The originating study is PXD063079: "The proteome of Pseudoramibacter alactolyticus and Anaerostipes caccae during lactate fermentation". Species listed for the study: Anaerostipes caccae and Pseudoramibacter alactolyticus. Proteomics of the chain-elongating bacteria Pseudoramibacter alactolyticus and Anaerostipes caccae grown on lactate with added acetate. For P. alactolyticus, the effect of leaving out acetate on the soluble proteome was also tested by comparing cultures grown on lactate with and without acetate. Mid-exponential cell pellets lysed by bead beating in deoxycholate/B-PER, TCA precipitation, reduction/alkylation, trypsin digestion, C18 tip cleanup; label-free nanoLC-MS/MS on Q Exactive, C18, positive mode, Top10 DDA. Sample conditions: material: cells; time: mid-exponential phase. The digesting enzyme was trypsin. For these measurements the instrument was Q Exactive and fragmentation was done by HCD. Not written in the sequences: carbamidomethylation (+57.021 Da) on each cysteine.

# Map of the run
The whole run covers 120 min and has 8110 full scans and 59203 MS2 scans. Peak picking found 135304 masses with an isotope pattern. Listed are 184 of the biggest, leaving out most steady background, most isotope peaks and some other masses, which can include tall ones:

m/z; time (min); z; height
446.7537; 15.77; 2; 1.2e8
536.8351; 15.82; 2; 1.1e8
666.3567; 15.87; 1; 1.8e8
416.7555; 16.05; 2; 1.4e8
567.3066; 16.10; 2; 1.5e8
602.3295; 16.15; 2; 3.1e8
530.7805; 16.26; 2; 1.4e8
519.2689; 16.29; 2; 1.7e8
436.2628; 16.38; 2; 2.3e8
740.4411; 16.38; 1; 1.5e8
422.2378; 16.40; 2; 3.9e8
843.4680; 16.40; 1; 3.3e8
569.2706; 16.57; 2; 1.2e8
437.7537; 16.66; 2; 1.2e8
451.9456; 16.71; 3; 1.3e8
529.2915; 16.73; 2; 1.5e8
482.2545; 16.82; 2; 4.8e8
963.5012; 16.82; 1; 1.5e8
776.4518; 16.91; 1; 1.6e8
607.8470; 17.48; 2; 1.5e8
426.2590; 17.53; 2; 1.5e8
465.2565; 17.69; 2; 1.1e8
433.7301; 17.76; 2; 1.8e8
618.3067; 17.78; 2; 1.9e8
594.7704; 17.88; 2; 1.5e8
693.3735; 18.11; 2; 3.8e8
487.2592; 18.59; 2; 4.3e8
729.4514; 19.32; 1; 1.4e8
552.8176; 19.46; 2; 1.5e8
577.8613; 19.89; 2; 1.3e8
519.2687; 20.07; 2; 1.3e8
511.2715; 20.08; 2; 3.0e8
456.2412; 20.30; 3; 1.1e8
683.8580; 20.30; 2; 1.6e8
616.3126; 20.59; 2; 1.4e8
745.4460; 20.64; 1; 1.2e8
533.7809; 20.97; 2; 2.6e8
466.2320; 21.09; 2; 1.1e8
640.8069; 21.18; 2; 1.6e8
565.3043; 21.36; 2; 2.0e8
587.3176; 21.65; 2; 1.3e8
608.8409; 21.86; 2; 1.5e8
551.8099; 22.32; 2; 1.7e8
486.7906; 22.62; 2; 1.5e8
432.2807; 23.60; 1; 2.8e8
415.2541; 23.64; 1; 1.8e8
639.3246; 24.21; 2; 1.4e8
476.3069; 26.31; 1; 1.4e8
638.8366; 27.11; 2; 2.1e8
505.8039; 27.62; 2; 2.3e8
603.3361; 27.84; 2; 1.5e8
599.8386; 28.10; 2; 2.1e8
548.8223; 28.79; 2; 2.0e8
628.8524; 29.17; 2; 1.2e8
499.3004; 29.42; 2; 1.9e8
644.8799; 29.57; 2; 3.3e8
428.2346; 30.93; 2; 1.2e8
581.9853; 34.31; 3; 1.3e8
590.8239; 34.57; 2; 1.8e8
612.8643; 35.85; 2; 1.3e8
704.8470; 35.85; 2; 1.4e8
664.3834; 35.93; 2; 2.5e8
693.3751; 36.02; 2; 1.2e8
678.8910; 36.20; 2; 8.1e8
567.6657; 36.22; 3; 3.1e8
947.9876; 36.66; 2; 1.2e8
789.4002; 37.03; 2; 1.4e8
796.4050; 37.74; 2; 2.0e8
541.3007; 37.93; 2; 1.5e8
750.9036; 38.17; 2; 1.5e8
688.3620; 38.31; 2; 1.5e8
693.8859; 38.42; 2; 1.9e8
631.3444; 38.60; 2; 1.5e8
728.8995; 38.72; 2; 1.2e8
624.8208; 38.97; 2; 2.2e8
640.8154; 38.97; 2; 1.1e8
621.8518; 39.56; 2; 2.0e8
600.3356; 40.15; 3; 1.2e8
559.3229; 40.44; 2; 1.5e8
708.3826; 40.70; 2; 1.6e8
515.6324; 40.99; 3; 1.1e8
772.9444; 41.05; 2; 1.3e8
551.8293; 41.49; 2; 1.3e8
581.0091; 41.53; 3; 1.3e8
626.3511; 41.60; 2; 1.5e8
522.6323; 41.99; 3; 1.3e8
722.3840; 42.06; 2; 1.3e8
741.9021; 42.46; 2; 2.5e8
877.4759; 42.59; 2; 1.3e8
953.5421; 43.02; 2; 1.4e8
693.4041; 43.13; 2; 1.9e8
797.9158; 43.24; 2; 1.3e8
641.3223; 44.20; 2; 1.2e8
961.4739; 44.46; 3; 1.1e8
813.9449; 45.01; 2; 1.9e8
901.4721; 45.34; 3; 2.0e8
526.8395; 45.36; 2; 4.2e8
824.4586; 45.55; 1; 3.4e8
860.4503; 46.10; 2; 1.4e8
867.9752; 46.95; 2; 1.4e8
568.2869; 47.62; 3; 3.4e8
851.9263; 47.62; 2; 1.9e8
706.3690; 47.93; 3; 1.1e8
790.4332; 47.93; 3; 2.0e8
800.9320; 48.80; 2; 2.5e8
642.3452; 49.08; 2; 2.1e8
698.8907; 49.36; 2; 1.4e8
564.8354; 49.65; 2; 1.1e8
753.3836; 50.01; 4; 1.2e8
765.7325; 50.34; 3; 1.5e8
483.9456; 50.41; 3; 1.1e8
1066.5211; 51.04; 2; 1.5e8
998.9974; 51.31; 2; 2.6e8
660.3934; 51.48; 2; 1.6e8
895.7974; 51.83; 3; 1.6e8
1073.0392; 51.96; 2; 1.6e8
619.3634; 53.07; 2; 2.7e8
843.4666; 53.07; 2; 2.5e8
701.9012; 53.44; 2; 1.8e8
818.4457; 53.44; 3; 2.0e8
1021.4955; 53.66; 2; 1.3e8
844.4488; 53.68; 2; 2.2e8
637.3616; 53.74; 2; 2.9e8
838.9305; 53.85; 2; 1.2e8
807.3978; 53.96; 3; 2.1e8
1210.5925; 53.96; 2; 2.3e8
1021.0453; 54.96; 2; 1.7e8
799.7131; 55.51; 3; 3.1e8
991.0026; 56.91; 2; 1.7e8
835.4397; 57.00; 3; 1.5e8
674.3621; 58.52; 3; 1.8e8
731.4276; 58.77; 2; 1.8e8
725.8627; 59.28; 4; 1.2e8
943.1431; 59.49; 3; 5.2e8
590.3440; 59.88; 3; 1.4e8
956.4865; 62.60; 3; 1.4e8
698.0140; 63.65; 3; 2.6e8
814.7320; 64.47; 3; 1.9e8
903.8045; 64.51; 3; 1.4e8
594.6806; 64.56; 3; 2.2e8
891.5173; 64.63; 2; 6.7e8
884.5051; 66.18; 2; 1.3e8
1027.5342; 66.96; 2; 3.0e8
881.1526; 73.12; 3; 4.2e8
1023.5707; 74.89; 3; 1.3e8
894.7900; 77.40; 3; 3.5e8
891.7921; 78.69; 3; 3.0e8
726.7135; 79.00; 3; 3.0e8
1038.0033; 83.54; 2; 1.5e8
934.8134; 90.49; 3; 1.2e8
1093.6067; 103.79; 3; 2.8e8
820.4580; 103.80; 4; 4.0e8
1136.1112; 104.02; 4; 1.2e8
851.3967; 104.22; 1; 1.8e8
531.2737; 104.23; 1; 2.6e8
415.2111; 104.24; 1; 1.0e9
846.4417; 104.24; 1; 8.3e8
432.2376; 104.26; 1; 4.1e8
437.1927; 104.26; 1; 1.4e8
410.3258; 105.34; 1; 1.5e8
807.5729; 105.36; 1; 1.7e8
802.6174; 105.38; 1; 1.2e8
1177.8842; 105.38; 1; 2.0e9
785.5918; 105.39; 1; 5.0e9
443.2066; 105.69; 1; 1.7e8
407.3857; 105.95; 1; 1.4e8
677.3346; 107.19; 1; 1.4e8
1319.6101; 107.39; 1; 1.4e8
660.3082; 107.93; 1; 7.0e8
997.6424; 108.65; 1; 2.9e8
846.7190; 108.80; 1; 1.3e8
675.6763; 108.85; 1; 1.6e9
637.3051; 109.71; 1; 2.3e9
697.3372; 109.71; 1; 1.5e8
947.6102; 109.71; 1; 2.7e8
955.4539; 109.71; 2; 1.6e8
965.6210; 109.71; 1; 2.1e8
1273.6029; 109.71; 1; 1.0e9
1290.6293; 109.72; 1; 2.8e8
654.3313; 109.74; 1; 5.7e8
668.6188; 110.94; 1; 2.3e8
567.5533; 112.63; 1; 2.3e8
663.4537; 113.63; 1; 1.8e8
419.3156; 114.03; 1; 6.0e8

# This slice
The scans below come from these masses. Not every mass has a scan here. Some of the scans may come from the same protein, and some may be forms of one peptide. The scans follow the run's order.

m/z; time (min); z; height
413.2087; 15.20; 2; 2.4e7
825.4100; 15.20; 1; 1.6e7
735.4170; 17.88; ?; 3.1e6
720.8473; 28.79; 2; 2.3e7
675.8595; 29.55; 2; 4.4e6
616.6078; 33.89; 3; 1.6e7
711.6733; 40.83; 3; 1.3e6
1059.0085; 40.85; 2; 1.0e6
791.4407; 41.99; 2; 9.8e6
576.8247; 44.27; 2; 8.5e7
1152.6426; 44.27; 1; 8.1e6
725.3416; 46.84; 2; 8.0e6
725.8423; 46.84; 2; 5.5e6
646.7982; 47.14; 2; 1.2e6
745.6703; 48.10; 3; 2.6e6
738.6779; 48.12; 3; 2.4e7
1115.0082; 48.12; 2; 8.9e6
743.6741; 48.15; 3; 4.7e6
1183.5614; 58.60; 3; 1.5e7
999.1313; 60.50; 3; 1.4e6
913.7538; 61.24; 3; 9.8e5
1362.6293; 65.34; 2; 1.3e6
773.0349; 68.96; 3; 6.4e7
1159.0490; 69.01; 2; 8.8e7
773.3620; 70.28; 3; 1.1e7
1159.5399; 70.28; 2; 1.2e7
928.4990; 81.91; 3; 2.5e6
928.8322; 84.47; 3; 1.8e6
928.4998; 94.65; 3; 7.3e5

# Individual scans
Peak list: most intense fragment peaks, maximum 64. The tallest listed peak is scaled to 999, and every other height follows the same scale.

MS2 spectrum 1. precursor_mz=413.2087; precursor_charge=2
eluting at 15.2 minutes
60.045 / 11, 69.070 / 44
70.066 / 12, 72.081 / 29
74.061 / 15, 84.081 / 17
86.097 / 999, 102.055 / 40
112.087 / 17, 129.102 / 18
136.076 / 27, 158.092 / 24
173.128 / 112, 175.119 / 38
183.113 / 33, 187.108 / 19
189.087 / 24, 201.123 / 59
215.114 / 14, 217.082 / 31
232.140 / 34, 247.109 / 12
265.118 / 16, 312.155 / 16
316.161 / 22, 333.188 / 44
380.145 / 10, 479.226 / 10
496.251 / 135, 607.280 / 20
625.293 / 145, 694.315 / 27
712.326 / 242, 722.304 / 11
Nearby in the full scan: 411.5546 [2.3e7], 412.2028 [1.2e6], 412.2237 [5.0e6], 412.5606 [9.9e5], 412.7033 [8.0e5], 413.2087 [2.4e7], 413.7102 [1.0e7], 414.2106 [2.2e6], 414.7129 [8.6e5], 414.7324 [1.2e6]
Likeliest peptide: ISEYTGR - 0.99
Peak annotations: immonium L/I = 86.097; y6 = 712.326; y5 = 625.293; y4 = 496.251; a2 = 173.128; b2 = 201.123; y3 = 333.188; immonium E = 102.055; y1 = 175.119; y2 = 232.140; b2-18 = 183.113; SE internal = 217.082; immonium Y = 136.076; y6-18 = 694.315; SE-28 internal = 189.087; y1-17 = 158.092; y3-17 = 316.161; y5-18 = 607.280; immonium R-17 = 112.087; b3-18 = 312.155; YT internal = 265.118; immonium T = 74.061; y2-17 = 215.114; YT-18 internal = 247.109; immonium S = 60.045; y4-17 = 479.226; SEY internal = 380.145

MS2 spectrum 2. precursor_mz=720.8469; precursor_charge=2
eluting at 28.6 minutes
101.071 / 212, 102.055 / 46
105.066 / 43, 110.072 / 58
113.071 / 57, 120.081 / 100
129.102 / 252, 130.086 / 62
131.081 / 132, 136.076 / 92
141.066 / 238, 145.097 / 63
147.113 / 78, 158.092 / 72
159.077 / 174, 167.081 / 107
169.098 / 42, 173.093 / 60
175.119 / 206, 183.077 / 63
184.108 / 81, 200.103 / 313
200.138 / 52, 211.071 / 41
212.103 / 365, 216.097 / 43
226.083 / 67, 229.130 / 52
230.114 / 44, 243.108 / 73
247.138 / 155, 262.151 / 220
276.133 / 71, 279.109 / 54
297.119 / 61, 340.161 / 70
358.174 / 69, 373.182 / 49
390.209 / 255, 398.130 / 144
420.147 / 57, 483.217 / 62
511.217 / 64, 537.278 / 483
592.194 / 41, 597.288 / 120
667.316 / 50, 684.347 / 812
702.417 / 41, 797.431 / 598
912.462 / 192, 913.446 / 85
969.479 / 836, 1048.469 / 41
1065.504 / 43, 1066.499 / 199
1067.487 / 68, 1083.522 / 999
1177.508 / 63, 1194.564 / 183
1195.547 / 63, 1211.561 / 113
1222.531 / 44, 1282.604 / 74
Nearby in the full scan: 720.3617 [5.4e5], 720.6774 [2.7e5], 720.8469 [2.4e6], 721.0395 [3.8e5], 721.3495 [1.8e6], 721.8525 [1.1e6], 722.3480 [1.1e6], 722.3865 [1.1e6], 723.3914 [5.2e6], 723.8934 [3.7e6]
Likeliest peptide: GTAQNGDIFFQSR - 0.99
Peak annotations: y9 = 1083.522; y8 = 969.479; y5 = 684.347; y6 = 797.431; y4 = 537.278; b3-18 = 212.103; AQ internal = 200.103; y3 = 390.209; b2-18 = 141.066; y2 = 262.151; immonium Q = 101.071; y1 = 175.119; y9-17 = 1066.499; y7 = 912.462; y10-17 = 1194.564; b2 = 159.077; a2 = 131.081; y10-18(2+) = 597.288; immonium F = 120.081; QN internal = 243.108; y1-17 = 158.092; FQ internal = 276.133; b4-18 = 340.161; b4 = 358.174; TA-28 internal = 145.097; TA internal = 173.093; y5-17 = 667.316; y3-17 = 373.182; b3 = 230.114; QS internal = 216.097; y9-18 = 1065.504

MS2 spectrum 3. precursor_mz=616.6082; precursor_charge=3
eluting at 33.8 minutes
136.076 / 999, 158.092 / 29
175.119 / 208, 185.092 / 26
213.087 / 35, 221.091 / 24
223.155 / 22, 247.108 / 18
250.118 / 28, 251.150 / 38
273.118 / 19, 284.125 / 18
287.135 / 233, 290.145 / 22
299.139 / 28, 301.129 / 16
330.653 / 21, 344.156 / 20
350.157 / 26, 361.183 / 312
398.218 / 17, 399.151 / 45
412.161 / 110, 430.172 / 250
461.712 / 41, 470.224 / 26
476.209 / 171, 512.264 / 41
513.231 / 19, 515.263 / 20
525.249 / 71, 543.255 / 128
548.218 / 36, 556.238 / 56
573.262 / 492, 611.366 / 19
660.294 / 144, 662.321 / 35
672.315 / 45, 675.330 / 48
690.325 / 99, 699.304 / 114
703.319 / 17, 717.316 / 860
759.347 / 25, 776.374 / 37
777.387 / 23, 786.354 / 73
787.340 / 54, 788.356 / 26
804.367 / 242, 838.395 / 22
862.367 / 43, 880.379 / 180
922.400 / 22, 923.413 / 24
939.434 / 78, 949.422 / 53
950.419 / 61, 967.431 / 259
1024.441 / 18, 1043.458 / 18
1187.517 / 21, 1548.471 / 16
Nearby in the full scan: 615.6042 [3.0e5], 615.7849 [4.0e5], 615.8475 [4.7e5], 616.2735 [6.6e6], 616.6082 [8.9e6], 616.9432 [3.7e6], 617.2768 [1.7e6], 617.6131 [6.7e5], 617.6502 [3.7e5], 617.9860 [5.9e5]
Likeliest peptide: EYHLFNYYGSPDADR as its M+1 isotope - 0.99
Peak annotations: immonium Y = 136.076; y7 = 717.316; y5 = 573.262; y3 = 361.183; b7 = 967.431; b3 = 430.172; b6 = 804.367; y5(2+) = 287.135; y1 = 175.119; y8 = 880.379; y4 = 476.209; y6 = 660.294; b4 = 543.255; y7-18 = 699.304; b3-18 = 412.161; b5 = 690.325; a7 = 939.434; b6-18 = 786.354; b4-18 = 525.249; b7-18 M+1 = 950.419; y5-17 = 556.238; b6-17 = 787.340; b7-18 = 949.422; b5-18 = 672.315; PDAD internal = 399.151; y8-18 = 862.367; HLFN internal = 512.264; HL internal = 251.150; a6 = 776.374; PD internal = 213.087; y1-17 = 158.092; SP internal = 185.092; y7-18(2+) = 350.157; YG internal = 221.091; y2 = 290.145; HL-28 internal = 223.155; y6(2+) = 330.653; b9 = 1187.517; a4 = 515.263; y3-17 = 344.156; y2-17 = 273.118; PDA internal = 284.125; HLF internal = 398.218; YH internal = 301.129

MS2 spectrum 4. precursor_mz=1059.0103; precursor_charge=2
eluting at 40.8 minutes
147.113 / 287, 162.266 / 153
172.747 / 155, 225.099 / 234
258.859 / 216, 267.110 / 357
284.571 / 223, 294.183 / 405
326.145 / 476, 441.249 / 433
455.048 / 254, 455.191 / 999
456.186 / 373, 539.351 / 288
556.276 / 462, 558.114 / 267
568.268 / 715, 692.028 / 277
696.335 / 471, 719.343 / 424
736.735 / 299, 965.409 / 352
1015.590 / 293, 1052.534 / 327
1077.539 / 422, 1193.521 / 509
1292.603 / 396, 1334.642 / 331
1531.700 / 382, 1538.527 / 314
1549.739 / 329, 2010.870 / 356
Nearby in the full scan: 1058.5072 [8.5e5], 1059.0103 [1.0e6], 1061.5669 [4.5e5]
Likeliest peptide: TSHEIQKVEVMDYDFFK as its M+1 isotope - 0.99
Peak annotations: b4 = 455.191; b5 = 568.268; y9 = 1193.521; b3 = 326.145; b6 = 696.335; y4 = 556.276; y3 = 441.249; y5 = 719.343; y2 = 294.183; y10 = 1292.603; y12-17 = 1531.700; HE internal = 267.110; y7 = 965.409; b9 = 1052.534; y1 = 147.113; SH internal = 225.099

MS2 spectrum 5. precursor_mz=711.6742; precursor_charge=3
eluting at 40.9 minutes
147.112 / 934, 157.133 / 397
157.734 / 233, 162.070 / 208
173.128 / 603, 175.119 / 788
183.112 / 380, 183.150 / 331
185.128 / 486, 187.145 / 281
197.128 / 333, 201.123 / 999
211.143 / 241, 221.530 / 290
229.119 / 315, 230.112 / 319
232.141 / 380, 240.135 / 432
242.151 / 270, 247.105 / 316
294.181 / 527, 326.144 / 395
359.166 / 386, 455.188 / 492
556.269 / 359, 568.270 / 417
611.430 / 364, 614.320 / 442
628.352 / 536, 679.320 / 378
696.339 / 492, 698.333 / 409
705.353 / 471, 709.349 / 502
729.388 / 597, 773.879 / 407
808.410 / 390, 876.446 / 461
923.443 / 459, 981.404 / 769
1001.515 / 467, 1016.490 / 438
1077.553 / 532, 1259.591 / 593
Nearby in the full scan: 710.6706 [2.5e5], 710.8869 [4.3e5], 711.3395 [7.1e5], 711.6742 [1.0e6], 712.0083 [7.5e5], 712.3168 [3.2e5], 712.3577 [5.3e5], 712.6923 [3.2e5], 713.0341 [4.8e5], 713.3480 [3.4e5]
Likeliest peptide: TSHEIQKVEVM[Oxidation]DYDFFK as its M+1 isotope - 0.99
Peak annotations: y1 = 147.112; y7 = 981.404; y2 = 294.181; b4 = 455.188; b6 = 696.339; b5 = 568.270; b12-18(2+) = 698.333; b3 = 326.144; y4 = 556.269

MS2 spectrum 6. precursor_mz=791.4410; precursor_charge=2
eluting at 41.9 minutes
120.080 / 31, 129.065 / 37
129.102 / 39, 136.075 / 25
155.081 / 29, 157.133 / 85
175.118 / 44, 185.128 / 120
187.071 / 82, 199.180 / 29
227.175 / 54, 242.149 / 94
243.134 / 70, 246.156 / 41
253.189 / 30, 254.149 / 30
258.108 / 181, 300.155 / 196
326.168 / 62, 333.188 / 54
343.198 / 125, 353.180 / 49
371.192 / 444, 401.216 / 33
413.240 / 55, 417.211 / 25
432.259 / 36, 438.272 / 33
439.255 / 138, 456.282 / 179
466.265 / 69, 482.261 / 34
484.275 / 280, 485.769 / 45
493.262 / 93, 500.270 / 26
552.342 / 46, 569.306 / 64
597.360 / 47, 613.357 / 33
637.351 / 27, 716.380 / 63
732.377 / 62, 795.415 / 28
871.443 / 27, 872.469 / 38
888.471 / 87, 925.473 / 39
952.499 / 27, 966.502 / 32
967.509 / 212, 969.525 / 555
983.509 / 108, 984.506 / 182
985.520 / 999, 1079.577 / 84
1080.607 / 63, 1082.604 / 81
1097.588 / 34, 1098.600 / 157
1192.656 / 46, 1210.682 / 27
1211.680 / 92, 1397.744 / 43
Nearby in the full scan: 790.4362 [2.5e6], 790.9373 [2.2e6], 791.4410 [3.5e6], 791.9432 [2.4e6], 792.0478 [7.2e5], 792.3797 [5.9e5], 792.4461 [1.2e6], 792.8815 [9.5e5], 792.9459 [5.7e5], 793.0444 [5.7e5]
Likeliest peptide: IAGELLP[Oxidation]GVFHVSAR - 0.55 / other - 0.45
Peak annotations: y9 = 985.520; b4 = 371.192; b5 = 484.275; y9-18 = 967.509; GEL internal = 300.155; AGE internal = 258.108; a5 = 456.282; y10 = 1098.600; a4 = 343.198; b2 = 185.128; b3 = 242.149; y9(2+) = 493.262; y11 = 1211.680; a2 = 157.133; GE internal = 187.071; EL internal = 243.134; b5-18 = 466.265; y5 = 569.306; y6 = 716.380; y10-18 = 1080.607; GELL internal = 413.240; y3 = 333.188; LL internal = 227.175; b4-18 = 353.180; b6 = 597.360; y1 = 175.118; y13 = 1397.744; y2 = 246.156; y8 = 872.469; AG internal = 129.065; y4 = 432.259; immonium F = 120.080; LL-28 internal = 199.180; P[Oxidation]GVF internal = 417.211

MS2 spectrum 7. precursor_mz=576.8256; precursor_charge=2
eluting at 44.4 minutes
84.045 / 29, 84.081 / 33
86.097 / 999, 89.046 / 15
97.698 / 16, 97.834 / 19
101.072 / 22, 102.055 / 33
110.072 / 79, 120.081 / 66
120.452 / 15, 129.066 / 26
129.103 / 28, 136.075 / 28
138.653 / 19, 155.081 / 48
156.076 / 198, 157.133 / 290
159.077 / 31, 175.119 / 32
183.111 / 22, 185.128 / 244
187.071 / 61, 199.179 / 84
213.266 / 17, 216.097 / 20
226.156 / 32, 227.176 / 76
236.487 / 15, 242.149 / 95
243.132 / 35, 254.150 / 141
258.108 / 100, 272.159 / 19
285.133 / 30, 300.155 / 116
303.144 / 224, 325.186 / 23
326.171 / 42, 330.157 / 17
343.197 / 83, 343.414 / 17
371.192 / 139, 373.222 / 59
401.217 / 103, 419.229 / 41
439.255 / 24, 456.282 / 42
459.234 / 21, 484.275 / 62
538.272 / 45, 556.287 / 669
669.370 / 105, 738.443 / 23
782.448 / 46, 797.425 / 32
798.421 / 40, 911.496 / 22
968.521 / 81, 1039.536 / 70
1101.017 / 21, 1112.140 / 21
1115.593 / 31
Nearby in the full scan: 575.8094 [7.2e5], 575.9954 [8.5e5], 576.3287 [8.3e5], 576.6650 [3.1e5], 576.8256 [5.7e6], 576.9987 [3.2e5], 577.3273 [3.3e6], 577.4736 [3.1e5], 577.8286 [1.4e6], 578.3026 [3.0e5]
Likeliest peptide: IAGELLPGVFH - 0.99
Peak annotations: immonium L/I = 86.097; y5 = 556.287; a2 = 157.133; b2 = 185.128; y2 = 303.144; y1 = 156.076; PGV internal = 254.150; b4 = 371.192; GEL internal = 300.155; y6 = 669.370; PGVF internal = 401.217; AGE internal = 258.108; b3 = 242.149; LL-28 internal = 199.179; a4 = 343.197; y9 = 968.521; immonium H = 110.072; LL internal = 227.176; immonium F = 120.081; b5 = 484.275; GE internal = 187.071; PG internal = 155.081; y7 = 782.448; a5 = 456.282; EL internal = 243.132; immonium E = 102.055; GE-28 internal = 159.077; y2-18 = 285.133; immonium E-18 = 84.045; AG internal = 129.066; y8 = 911.496; AG-28 internal = 101.072; y4 = 459.234

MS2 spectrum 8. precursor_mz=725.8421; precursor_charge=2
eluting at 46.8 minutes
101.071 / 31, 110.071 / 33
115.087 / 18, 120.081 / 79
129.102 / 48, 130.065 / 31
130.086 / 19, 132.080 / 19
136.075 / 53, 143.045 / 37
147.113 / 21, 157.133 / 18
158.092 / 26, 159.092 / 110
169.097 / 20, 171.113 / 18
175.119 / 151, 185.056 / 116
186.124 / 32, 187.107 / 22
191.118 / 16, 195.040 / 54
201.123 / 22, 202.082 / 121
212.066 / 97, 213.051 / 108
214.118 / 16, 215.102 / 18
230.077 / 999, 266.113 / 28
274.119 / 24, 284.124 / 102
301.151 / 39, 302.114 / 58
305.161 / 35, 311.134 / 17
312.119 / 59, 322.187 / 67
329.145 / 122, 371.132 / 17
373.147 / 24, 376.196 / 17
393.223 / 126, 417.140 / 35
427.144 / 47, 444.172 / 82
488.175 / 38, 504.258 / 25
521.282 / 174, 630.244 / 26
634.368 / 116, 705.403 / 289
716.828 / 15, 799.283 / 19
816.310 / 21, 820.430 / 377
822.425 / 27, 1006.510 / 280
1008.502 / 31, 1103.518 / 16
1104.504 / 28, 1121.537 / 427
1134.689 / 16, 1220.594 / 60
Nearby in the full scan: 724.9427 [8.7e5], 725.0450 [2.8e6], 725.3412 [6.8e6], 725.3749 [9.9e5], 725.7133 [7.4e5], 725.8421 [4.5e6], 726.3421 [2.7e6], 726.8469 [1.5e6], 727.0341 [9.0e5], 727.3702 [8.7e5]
Likeliest peptide: DNVDWDAIQAFR as its M+1 isotope - 0.99
Peak annotations: b2 = 230.077; y9 = 1121.537; y7 = 820.430; y6 = 705.403; y8 = 1006.510; y4 = 521.282; y1 = 175.119; y3 = 393.223; b3 = 329.145; a2 = 202.082; y5 = 634.368; immonium W = 159.092; b2-17 = 213.051; b2-18 = 212.066; b4 = 444.172; immonium F = 120.081; y2 = 322.187; y10 = 1220.594; b3-17 = 312.119; DW internal = 302.114; b4-17 = 427.144; a3 = 301.151; DWDA internal = 488.175; DWD internal = 417.140; y2-17 = 305.161; NV-28 internal = 186.124; immonium Q = 101.071; y9-17 = 1104.504; b5 = 630.244; y1-17 = 158.092; y4-17 = 504.258; DW-28 internal = 274.119; WDA internal = 373.147; VD-28 internal = 187.107; b7 = 816.310; b7-17 = 799.283; VD internal = 215.102; b3-18 = 311.134; y3-17 = 376.196; y9-18 = 1103.518; NV internal = 214.118; precursor-17(2+) = 716.828

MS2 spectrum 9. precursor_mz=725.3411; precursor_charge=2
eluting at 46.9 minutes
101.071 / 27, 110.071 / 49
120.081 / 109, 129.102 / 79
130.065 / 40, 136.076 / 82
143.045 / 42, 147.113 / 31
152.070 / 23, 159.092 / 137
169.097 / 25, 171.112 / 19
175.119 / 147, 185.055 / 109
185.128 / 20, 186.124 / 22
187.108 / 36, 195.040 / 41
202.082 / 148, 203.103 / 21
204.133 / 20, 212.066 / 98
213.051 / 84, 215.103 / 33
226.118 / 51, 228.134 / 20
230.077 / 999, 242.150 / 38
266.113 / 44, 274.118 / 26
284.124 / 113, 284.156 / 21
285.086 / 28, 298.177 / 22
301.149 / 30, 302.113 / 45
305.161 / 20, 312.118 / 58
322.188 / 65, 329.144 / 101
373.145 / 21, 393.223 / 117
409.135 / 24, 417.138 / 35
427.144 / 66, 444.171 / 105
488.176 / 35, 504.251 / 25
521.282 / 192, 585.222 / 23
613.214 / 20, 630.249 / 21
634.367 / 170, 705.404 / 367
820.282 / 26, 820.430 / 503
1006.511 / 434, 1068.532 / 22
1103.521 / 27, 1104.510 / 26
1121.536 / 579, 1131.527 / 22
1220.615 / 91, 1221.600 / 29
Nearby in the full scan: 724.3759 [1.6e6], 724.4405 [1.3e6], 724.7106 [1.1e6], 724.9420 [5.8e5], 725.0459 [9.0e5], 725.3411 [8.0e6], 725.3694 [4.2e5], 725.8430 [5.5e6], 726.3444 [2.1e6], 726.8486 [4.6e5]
Likeliest peptide: DNVDWDAIQAFR - 0.99
Peak annotations: b2 = 230.077; y9 = 1121.536; y7 = 820.430; y8 = 1006.511; y6 = 705.404; y4 = 521.282; y5 = 634.367; a2 = 202.082; y1 = 175.119; immonium W = 159.092; y3 = 393.223; immonium F = 120.081; b4 = 444.171; b3 = 329.144; b2-18 = 212.066; y10 = 1220.615; b2-17 = 213.051; b4-17 = 427.144; y2 = 322.188; b3-17 = 312.118; DW internal = 302.113; IQ internal = 242.150; VD-28 internal = 187.108; DWD internal = 417.138; DWDA internal = 488.176; VD internal = 215.103; a3 = 301.149; immonium Q = 101.071; y9-18 = 1103.521; y9-17 = 1104.510; DW-28 internal = 274.118; y4-17 = 504.251; b5 = 630.249; y2-17 = 305.161; AI internal = 185.128

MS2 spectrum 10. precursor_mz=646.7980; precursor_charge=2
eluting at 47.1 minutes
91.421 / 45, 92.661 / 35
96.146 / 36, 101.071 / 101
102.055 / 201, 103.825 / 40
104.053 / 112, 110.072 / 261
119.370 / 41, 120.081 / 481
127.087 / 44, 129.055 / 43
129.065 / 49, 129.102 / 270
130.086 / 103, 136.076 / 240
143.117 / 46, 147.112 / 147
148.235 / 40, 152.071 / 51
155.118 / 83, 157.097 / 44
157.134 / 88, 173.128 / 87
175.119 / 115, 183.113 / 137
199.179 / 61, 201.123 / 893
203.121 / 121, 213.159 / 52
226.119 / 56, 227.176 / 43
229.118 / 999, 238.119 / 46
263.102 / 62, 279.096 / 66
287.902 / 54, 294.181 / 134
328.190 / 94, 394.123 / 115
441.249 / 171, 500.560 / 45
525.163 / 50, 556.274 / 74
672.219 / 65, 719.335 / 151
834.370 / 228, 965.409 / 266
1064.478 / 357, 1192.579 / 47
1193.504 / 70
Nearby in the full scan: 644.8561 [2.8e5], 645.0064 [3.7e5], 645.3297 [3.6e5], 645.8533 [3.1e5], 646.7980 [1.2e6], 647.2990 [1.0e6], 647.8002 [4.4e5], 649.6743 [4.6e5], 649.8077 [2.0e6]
Likeliest peptide: VEVMDYDFFK - 0.99
Peak annotations: b2 = 229.118; a2 = 201.123; immonium F = 120.081; y8 = 1064.478; y1-18 = 129.102; y7 = 965.409; immonium Y = 136.076; y6 = 834.370; immonium E = 102.055; y3 = 441.249; y5 = 719.335; y1 = 147.112; y2 = 294.181; DYD internal = 394.123; immonium M = 104.053; y1-17 = 130.086; b3 = 328.190; y4 = 556.274; y9 = 1193.504; DY internal = 279.096; DF internal = 263.102; MDYD internal = 525.163

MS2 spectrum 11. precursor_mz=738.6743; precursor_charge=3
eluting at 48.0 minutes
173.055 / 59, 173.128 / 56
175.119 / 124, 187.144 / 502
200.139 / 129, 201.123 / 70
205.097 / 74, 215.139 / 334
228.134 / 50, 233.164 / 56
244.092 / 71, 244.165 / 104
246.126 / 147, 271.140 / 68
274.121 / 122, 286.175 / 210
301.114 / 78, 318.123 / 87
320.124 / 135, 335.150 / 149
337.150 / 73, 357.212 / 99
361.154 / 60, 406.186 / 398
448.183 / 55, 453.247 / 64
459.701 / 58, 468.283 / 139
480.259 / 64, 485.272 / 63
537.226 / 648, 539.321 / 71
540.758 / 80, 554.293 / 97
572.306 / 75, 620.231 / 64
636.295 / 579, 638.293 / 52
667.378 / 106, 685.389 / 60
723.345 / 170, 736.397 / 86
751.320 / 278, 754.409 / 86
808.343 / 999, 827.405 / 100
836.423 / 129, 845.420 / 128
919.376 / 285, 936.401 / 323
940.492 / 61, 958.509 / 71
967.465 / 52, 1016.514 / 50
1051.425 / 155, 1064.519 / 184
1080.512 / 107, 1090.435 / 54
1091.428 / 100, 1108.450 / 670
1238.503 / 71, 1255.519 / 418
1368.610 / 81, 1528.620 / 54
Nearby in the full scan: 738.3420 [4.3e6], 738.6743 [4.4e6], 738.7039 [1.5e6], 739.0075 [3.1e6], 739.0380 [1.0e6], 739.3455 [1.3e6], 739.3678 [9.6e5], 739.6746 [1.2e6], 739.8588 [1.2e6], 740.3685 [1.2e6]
Likeliest peptide: TLAAQSLCIFGDQGDVMACR as its M+1 isotope - 0.99
Peak annotations: y7 = 808.343; y10 = 1108.450; y4 = 537.226; y5 = 636.295; a2 = 187.144; y11 = 1255.519; y3 = 406.186; b2 = 215.139; y8 = 936.401; y8-17 = 919.376; y6 = 751.320; b3 = 286.175; y9 = 1051.425; y2 = 335.150; LC-28 internal = 246.126; FGD internal = 320.124; b8 = 845.420; y1 = 175.119; LC internal = 274.121; b7-18 = 667.378; y10-17 = 1091.428; b8-18 = 827.405; b4 = 357.212; b6-18 = 554.293; y2-17 = 318.123; y12 = 1368.610; GDQ internal = 301.114; b6 = 572.306; FG internal = 205.097; DQ internal = 244.092; y11-17 = 1238.503; b9 = 958.509; SL internal = 201.123; AAQ internal = 271.140; b5 = 485.272; b9-18 = 940.492; b7 = 685.389; SLC internal = 361.154; GD internal = 173.055; y8-18(2+) = 459.701; SL-28 internal = 173.128; FGDQ internal = 448.183; y10-18 = 1090.435; y13 = 1528.620

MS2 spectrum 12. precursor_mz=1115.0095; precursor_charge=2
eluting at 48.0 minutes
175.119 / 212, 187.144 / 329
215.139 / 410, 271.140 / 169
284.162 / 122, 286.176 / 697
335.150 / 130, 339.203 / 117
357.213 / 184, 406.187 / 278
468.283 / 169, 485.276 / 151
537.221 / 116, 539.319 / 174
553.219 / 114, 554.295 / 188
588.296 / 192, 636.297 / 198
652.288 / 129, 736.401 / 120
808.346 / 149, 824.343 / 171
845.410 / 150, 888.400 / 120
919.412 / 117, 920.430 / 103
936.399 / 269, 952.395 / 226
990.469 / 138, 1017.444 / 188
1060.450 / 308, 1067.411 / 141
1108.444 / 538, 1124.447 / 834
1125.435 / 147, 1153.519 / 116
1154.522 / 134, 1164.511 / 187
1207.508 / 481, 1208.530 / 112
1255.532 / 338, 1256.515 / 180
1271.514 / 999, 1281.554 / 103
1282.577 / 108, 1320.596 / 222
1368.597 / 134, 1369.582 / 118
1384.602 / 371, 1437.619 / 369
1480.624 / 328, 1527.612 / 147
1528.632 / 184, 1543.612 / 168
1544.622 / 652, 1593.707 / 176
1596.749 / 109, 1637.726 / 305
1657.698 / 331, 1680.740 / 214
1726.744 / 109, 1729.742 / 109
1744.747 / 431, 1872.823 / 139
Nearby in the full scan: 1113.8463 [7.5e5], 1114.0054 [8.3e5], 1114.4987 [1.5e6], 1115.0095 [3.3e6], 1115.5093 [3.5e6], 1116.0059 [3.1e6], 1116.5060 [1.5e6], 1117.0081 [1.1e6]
Likeliest peptide: TLAAQSLCIFGDQGDVM[Oxidation]ACR - 0.99
Peak annotations: y11 = 1271.514; y10 = 1124.447; b3 = 286.176; y13 = 1544.622; y11-64 = 1207.508; y15 = 1744.747; b2 = 215.139; y12 = 1384.602; y14 = 1657.698; a2 = 187.144; y13-64 = 1480.624; y10-64 = 1060.450; y3 = 406.187; y8 = 952.395; y12-64 = 1320.596; y15-64 = 1680.740; y1 = 175.119; y5-64 = 588.296; b6-18 = 554.295; b4 = 357.213; y14-64 = 1593.707; y7 = 824.343; AAQ internal = 271.140; b5 = 485.276; b8 = 845.410; y13-17 = 1527.612; y9 = 1067.411; y16 = 1872.823; y2 = 335.150; y5 = 652.288; y8-64 = 888.400; b4-18 = 339.203; y4 = 553.219; y15-18 = 1726.744

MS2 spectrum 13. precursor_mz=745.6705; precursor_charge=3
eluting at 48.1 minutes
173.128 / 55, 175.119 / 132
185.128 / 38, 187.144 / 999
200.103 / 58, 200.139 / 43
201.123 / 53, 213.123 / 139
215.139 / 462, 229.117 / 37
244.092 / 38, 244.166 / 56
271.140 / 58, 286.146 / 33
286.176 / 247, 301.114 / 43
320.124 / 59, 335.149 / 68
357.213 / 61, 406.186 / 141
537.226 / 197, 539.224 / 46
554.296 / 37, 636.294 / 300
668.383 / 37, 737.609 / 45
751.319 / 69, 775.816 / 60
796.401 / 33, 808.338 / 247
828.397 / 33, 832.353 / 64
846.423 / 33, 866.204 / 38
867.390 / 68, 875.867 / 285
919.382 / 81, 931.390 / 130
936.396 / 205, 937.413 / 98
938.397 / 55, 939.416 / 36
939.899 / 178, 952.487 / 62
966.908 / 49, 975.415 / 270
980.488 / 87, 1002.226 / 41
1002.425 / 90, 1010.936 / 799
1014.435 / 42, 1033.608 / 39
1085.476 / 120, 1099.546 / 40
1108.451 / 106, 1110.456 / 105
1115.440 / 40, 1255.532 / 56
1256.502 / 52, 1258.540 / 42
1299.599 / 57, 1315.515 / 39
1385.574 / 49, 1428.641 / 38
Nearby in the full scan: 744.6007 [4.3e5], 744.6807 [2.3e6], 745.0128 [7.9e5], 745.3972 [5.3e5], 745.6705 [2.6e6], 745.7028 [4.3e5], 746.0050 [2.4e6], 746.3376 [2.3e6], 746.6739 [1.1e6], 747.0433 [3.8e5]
Likeliest peptide: unassigned

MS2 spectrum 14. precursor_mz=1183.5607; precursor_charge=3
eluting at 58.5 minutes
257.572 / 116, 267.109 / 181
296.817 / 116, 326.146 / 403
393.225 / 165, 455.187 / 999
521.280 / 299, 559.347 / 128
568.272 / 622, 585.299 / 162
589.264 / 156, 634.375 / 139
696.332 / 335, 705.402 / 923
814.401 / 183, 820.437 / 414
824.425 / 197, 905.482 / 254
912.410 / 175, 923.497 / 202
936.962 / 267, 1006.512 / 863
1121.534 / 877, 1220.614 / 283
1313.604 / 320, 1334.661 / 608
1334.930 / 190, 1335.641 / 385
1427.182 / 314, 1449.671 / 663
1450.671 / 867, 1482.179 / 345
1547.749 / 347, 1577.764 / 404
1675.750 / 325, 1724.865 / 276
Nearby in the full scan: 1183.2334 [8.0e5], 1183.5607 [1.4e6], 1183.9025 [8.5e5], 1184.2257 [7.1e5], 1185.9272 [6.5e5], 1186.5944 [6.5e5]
Likeliest peptide: TSHEIQKVEVMDYDFFKDNVDWDAIQAFR as its M+2 isotope - 0.95 / TSHEIQKVEVMDYDFFKDN[Deamidated]VDWDAIQAFR as its M+1 isotope - 0.05
A deamidated peptide is hard to tell from a heavier isotope of the unmodified one.
Peak annotations (top candidate): b4 = 455.187; y6 = 705.402; y9 = 1121.534; y12 M+1 = 1450.671; y8 = 1006.512; y12 = 1449.671; b5 = 568.272; y11 = 1334.661; y7 = 820.437; y13 = 1577.764; b3 = 326.146; b6 = 696.332; b14 = 1675.750; y4 = 521.280; y10 = 1220.614; y14 = 1724.865; b8-18 = 905.482; b8 = 923.497; b7 = 824.425; HE internal = 267.109; y3 = 393.225; y5 = 634.375

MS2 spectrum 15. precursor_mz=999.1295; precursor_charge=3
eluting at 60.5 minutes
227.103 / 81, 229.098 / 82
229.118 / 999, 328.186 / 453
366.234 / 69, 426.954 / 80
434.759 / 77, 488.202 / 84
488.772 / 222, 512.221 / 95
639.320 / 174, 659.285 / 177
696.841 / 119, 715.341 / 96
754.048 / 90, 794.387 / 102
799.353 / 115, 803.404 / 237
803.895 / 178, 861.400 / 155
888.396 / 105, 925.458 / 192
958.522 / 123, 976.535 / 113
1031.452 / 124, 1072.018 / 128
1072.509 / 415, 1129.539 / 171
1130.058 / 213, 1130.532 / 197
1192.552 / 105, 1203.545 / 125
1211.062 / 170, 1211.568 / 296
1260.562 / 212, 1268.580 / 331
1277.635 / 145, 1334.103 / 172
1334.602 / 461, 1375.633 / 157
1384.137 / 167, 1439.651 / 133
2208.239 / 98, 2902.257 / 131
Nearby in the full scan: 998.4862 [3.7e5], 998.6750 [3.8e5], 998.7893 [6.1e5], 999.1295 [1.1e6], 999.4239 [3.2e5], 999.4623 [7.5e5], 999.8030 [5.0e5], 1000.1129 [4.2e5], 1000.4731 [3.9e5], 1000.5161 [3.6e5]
Likeliest peptide: VEVMDYDFFKDNVDWDAIQAFRDR as its M+1 isotope - 0.85 / VEVMDYDFFKDN[Deamidated]VDWDAIQAFRDR - 0.05
A deamidated peptide is hard to tell from a heavier isotope of the unmodified one.
Peak annotations (top candidate): b2 = 229.118; y21(2+) M+1 = 1334.602; b3 = 328.186; y20(2+) = 1268.580; y19(2+) M+1 = 1211.568; y13(2+) = 803.404; y8(2+) = 488.772; y10(2+) = 639.320; y21(2+) = 1334.103; y18(2+) = 1129.539; y19(2+) = 1211.062; y11-17 = 1375.633; y10 = 1277.635; y23-17(2+) = 1439.651; y17(2+) = 1072.018; y8-18 = 958.522; y11(2+) = 696.841; y8 = 976.535; b20-18(2+) = 1192.552; y13-18(2+) = 794.387

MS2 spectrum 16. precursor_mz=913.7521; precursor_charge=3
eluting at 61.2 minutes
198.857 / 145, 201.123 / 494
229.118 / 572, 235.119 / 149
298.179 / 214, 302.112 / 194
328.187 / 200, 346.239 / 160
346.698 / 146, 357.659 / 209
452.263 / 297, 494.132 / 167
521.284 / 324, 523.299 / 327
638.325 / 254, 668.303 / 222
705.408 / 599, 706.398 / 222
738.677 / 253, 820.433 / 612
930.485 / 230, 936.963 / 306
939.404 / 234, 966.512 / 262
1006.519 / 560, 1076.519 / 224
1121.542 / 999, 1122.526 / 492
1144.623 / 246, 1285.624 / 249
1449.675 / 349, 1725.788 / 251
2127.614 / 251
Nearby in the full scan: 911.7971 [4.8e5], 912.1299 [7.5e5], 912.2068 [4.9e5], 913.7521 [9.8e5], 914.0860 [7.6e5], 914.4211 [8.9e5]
Relative to scan 9, this peptide measures about 1289.57 Da heavier. Shared peaks include scan 9's y4, y6, y7, y8 and y9.
Likeliest peptide: VEVM[Oxidation]DYDFFKDNVDWDAIQAFR - 0.90
Peak annotations: y9 = 1121.542; y7 = 820.433; y6 = 705.408; b2 = 229.118; y8 = 1006.519; a2 = 201.123; y12 = 1449.675; y4 = 521.284; b3 = 328.187; DW internal = 302.112

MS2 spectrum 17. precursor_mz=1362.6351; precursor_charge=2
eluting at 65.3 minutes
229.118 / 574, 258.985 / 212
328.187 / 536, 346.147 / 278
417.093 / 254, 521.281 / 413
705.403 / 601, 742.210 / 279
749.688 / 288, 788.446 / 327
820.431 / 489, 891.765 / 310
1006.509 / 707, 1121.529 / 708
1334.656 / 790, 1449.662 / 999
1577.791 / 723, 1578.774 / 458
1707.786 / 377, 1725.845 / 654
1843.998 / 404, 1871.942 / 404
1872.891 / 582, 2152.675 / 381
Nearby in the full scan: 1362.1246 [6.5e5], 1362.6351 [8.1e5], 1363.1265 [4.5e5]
Likeliest peptide: VEVMDYDFFKDNVDWDAIQAFR as its M+1 isotope - 0.99
Peak annotations: y12 = 1449.662; y11 = 1334.656; y9 = 1121.529; y8 = 1006.509; y6 = 705.403; b2 = 229.118; b3 = 328.187; y7 = 820.431; y4 = 521.281

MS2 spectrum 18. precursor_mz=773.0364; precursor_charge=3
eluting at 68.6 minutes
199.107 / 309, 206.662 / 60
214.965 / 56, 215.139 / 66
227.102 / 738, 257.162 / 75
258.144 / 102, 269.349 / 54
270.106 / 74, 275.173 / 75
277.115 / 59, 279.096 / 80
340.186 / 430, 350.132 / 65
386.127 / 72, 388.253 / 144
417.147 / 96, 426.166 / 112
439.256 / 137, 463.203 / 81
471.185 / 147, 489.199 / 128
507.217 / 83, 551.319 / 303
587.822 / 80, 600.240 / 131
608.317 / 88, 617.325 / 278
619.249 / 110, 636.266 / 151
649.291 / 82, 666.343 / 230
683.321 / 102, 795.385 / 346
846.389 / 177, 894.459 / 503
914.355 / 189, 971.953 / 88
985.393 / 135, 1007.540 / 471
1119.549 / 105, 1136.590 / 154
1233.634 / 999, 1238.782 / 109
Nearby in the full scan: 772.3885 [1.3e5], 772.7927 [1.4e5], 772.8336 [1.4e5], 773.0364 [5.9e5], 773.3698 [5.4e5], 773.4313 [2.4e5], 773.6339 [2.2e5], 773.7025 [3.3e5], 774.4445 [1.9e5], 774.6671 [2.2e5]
Likeliest peptide: EASNSFYDAVPEIVEDYLQK - 0.99
Peak annotations: y10 = 1233.634; PE internal = 227.102; y7 = 894.459; y8 = 1007.540; PEI internal = 340.186; y6 = 795.385; PE-28 internal = 199.107; y4 = 551.319; y10(2+) = 617.325; y5 = 666.343; b8 = 914.355; y9 = 1136.590; b6 = 636.266; b5-18 = 471.185; y3 = 388.253; VPEI internal = 439.256; b9 = 985.393; b5 = 489.199; FYD internal = 426.166; y9-17 = 1119.549; y2-17 = 258.144; PEIVED internal = 683.321; y10-18(2+) = 608.317; YD internal = 279.096; y2 = 275.173; y2-18 = 257.162; b3-18 = 270.106

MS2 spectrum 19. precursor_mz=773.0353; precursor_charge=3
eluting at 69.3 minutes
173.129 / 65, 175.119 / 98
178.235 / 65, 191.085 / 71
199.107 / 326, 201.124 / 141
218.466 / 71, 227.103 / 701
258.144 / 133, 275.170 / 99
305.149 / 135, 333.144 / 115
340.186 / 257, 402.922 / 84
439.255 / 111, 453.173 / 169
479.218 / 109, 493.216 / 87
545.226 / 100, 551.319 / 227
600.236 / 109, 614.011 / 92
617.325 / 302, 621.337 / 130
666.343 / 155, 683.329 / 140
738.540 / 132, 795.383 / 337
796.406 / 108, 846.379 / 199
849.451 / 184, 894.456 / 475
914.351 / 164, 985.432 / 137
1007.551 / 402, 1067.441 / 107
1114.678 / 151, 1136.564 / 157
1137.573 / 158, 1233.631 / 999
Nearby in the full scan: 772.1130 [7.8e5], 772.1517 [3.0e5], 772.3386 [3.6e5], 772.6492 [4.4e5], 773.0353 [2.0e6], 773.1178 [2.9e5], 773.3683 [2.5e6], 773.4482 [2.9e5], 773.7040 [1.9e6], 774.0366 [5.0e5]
The same precursor as scan 18. Shared peaks include scan 18's y4, y5, y6, y7, y8, y9, y10 and y10(2+).
Likeliest peptide: EASNSFYDAVPEIVEDYLQK - 0.90
Peak annotations: y10 = 1233.631; PE internal = 227.103; y7 = 894.456; y8 = 1007.551; y6 = 795.383; PE-28 internal = 199.107; y10(2+) = 617.325; PEI internal = 340.186; y4 = 551.319; b8 = 914.351; y9 M+1 = 1137.573; y9 = 1136.564; y5 = 666.343; y2-17 = 258.144; VPEI internal = 439.255; b10-17 = 1067.441; y2 = 275.170

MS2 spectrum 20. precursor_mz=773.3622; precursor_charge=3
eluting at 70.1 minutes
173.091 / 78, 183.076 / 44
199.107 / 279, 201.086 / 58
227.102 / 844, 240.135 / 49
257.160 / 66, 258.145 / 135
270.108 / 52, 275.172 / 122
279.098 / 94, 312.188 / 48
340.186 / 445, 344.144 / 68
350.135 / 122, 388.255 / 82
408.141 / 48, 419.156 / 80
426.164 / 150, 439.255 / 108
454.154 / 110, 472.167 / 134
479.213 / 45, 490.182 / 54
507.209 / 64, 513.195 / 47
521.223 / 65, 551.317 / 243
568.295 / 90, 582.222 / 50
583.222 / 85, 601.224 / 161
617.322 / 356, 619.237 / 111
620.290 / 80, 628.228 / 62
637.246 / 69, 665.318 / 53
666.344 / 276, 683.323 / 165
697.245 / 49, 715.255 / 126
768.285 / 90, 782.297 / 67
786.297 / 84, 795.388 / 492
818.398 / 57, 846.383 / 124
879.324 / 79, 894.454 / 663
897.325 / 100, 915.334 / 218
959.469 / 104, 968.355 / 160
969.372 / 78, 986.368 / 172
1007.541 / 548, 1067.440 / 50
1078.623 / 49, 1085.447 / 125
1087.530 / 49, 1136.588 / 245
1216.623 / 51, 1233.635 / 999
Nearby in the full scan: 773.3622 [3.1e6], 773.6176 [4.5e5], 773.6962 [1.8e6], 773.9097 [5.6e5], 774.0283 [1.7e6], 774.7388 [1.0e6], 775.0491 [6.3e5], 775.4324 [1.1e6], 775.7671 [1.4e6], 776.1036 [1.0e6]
Compared with scan 18, this peptide measures about 0.98 Da heavier. Recurring here: that scan's y4, y5, y6, y7, y8, y9, y10 and y10(2+). Moved by the same mass: that scan's b5 to 490.182, b6 to 637.246, b8 to 915.334, b9 to 986.368.
Likeliest peptide: EASN[Deamidated]SFYDAVPEIVEDYLQK - 0.95
Peak annotations: y10 = 1233.635; PE internal = 227.102; y7 = 894.454; y8 = 1007.541; y6 = 795.388; PEI internal = 340.186; y10(2+) = 617.322; PE-28 internal = 199.107; y5 = 666.344; y9 = 1136.588; y4 = 551.317; b8 = 915.334; b9 = 986.368; PEIVED internal = 683.323; b9-18 = 968.355; FYD internal = 426.164; y2-17 = 258.145; b5-18 = 472.167; b10 = 1085.447; y2 = 275.172; N[Deamidated]SF internal = 350.135; b6-18 = 619.237; VPEI internal = 439.255; b8-18 = 897.325; YD internal = 279.098; PEIVE internal = 568.295; y3 = 388.255; a2 = 173.091; b6 = 637.246; VED internal = 344.144; b7-18 = 782.297; y2-18 = 257.160; EDYL internal = 521.223; VEDY internal = 507.209; b2 = 201.086; b5 = 490.182; b3-18 = 270.108; y10-17 = 1216.623; b10-18 = 1067.440; EDY internal = 408.141; N[Deamidated]SFY internal = 513.195; b2-18 = 183.076

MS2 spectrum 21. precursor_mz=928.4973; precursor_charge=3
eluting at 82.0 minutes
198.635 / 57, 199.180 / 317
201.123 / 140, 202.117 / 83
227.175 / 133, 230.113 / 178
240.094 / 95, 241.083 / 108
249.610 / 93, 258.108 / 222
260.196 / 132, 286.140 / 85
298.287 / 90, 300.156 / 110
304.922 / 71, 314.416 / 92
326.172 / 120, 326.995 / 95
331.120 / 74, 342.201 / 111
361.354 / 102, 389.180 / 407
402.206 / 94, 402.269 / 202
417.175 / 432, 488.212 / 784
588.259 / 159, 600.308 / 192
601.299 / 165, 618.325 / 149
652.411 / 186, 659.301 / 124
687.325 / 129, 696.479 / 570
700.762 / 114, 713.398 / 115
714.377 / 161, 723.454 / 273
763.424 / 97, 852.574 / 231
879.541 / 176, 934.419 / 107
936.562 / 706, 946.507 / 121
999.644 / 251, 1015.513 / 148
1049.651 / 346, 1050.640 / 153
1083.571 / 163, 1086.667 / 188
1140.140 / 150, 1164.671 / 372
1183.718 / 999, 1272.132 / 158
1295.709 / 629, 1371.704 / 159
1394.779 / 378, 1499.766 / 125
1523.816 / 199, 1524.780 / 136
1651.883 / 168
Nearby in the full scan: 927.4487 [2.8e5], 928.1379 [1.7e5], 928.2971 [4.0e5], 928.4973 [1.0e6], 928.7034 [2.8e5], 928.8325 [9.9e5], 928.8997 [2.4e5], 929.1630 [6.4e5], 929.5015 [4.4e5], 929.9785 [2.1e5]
Likeliest peptide: QTGFALLASGSVQEVMDIGGVAHLAAIK - 0.99
Peak annotations: b5-17 = 488.212; y10 = 936.562; y13 = 1295.709; b4-17 = 417.175; y14 = 1394.779; y12 = 1164.671; y11 = 1049.651; LL-28 internal = 199.180; y7 = 723.454; QE internal = 258.108; y4 = 402.269; y15 = 1523.816; b6-18 = 600.308; y6 = 652.411; b2 = 230.113; y9 = 879.541; y16 = 1651.883; b6-17 = 601.299; y22(2+) = 1083.571; b7-17 = 714.377; b14-18 = 1371.704; y23(2+) = 1140.140; b6 = 618.325; b11-18 = 1015.513; LL internal = 227.175; y2 = 260.196; b10 = 946.507; b7-18 = 713.398; DIG internal = 286.140; a2 = 202.117

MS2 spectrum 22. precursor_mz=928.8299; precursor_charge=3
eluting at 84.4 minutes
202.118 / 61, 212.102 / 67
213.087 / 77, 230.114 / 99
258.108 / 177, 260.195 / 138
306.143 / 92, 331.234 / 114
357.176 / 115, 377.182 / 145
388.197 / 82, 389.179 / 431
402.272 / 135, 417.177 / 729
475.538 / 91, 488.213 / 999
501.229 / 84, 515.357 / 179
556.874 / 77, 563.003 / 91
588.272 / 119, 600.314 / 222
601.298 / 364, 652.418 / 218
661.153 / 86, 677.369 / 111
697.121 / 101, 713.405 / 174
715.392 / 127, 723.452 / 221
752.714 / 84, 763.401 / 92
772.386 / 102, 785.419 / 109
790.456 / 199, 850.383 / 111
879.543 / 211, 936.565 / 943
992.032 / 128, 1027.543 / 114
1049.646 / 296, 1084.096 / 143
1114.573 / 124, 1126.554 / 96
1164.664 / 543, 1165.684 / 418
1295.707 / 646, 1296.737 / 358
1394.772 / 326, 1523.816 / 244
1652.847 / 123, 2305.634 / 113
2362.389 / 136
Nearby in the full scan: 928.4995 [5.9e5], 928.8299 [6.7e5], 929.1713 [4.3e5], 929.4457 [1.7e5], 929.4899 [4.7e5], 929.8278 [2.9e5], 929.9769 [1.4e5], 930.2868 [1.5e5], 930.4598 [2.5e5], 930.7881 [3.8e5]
Relative to scan 21, this peptide measures about 1.00 Da heavier. Recurring here: scan 21's y7, y9, y10, y11, y12, y13, y14 and y15. Moved by the same mass: that scan's y16 to 1652.847.
Likeliest peptide: QTGFALLASGSVQ[Deamidated]EVMDIGGVAHLAAIK - 0.65 / QTGFALLASGSVQEVMDIGGVAHLAAIK as its M+1 isotope - 0.30
A deamidated peptide is hard to tell from a heavier isotope of the unmodified one.
Peak annotations (top candidate): b5-17 = 488.213; y10 = 936.565; b4-17 = 417.177; y13 = 1295.707; y12 = 1164.664; b6-17 = 601.298; y14 = 1394.772; y11 = 1049.646; y15 = 1523.816; b6-18 = 600.314; y7 = 723.452; y6 = 652.418; y9 = 879.543; y5 = 515.357; b7-18 = 713.405; TGFA internal = 377.182; y22(2+) = 1084.096; y2 = 260.195; y4 = 402.272; y20(2+) = 992.032; b12-18 = 1114.573; y16 = 1652.847; y21(2+) = 1027.543; y3 = 331.234; b8-17 = 785.419; b2 = 230.114; b23-18(2+) = 1126.554; TGF internal = 306.143; b2-17 = 213.087; b2-18 = 212.102; a2 = 202.118

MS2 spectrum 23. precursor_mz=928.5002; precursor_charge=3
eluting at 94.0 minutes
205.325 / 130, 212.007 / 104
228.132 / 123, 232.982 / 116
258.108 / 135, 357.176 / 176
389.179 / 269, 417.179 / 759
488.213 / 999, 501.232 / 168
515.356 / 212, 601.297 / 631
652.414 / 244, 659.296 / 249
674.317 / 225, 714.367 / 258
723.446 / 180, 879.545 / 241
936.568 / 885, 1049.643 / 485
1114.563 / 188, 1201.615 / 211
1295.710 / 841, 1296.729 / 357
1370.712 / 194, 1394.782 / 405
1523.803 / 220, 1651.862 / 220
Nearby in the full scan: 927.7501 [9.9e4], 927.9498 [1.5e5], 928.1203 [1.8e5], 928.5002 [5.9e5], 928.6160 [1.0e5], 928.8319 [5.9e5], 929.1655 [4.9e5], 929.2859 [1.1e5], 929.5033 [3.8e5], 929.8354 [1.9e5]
The same precursor as scan 21, but 12 min later. Shared peaks include that scan's y7, y9, y10, y11, y13, y14, y15 and y16.
Likeliest peptide: QTGFALLASGSVQEVMDIGGVAHLAAIK - 0.90
Peak annotations: b5-17 = 488.213; y10 = 936.568; y13 = 1295.710; b4-17 = 417.179; b6-17 = 601.297; y11 = 1049.643; y14 = 1394.782; y6 = 652.414; y9 = 879.545; y15 = 1523.803; y16 = 1651.862; y5 = 515.356; y7 = 723.446; VQE internal = 357.176; QE internal = 258.108; VQ internal = 228.132

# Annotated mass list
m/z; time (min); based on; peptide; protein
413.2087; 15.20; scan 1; ISEYTGR; nifJ
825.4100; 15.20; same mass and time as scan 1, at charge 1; ISEYTGR; nifJ
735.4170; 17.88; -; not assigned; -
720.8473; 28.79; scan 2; GTAQNGDIFFQSR; nifJ
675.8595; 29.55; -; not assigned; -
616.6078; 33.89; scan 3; EYHLFNYYGSPDADR as its M+1 isotope; nifJ
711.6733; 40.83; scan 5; TSHEIQKVEVM[Oxidation]DYDFFK as its M+1 isotope; nifJ
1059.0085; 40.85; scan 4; TSHEIQKVEVMDYDFFK as its M+1 isotope; nifJ
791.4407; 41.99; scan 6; IAGELLP[Oxidation]GVFHVSAR (uncertain); nifJ, if the peptide is right
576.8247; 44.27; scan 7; IAGELLPGVFH; nifJ
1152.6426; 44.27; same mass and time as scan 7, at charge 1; IAGELLPGVFH; nifJ
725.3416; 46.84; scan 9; DNVDWDAIQAFR; nifJ
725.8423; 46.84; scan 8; DNVDWDAIQAFR as its M+1 isotope; nifJ
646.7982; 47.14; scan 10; VEVMDYDFFK; nifJ
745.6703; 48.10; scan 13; not assigned; -
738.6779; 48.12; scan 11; TLAAQSLCIFGDQGDVMACR as its M+1 isotope; nifJ
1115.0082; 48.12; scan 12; TLAAQSLCIFGDQGDVM[Oxidation]ACR; nifJ
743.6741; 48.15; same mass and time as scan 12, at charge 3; TLAAQSLCIFGDQGDVM[Oxidation]ACR; nifJ
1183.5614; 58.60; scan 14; TSHEIQKVEVMDYDFFKDNVDWDAIQAFR as its M+2 isotope; nifJ
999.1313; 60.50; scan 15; VEVMDYDFFKDNVDWDAIQAFRDR as its M+1 isotope; nifJ
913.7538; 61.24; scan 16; VEVM[Oxidation]DYDFFKDNVDWDAIQAFR; nifJ
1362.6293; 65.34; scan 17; VEVMDYDFFKDNVDWDAIQAFR as its M+1 isotope; nifJ
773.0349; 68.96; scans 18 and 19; EASNSFYDAVPEIVEDYLQK; nifJ
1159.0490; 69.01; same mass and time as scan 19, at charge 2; EASNSFYDAVPEIVEDYLQK; nifJ
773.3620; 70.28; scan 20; EASN[Deamidated]SFYDAVPEIVEDYLQK; nifJ
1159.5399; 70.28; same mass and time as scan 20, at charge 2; EASN[Deamidated]SFYDAVPEIVEDYLQK; nifJ
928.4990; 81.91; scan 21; QTGFALLASGSVQEVMDIGGVAHLAAIK; nifJ
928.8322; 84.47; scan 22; QTGFALLASGSVQ[Deamidated]EVMDIGGVAHLAAIK (uncertain); nifJ
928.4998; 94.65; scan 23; QTGFALLASGSVQEVMDIGGVAHLAAIK; nifJ

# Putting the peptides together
- Scans 1, 2, 3, 4, 5, 7, 8, 9, 10, 11, 12, 14, 15, 16, 17, 18, 19, 20, 21, 22 and 23: 13 peptides of Pyruvate:ferredoxin oxidoreductase (nifJ, E6MEU9). These scans cover residues 105-115, 120-167, 181-211 and 222-276 of its 1175 residues. Scan 6 may belong here too.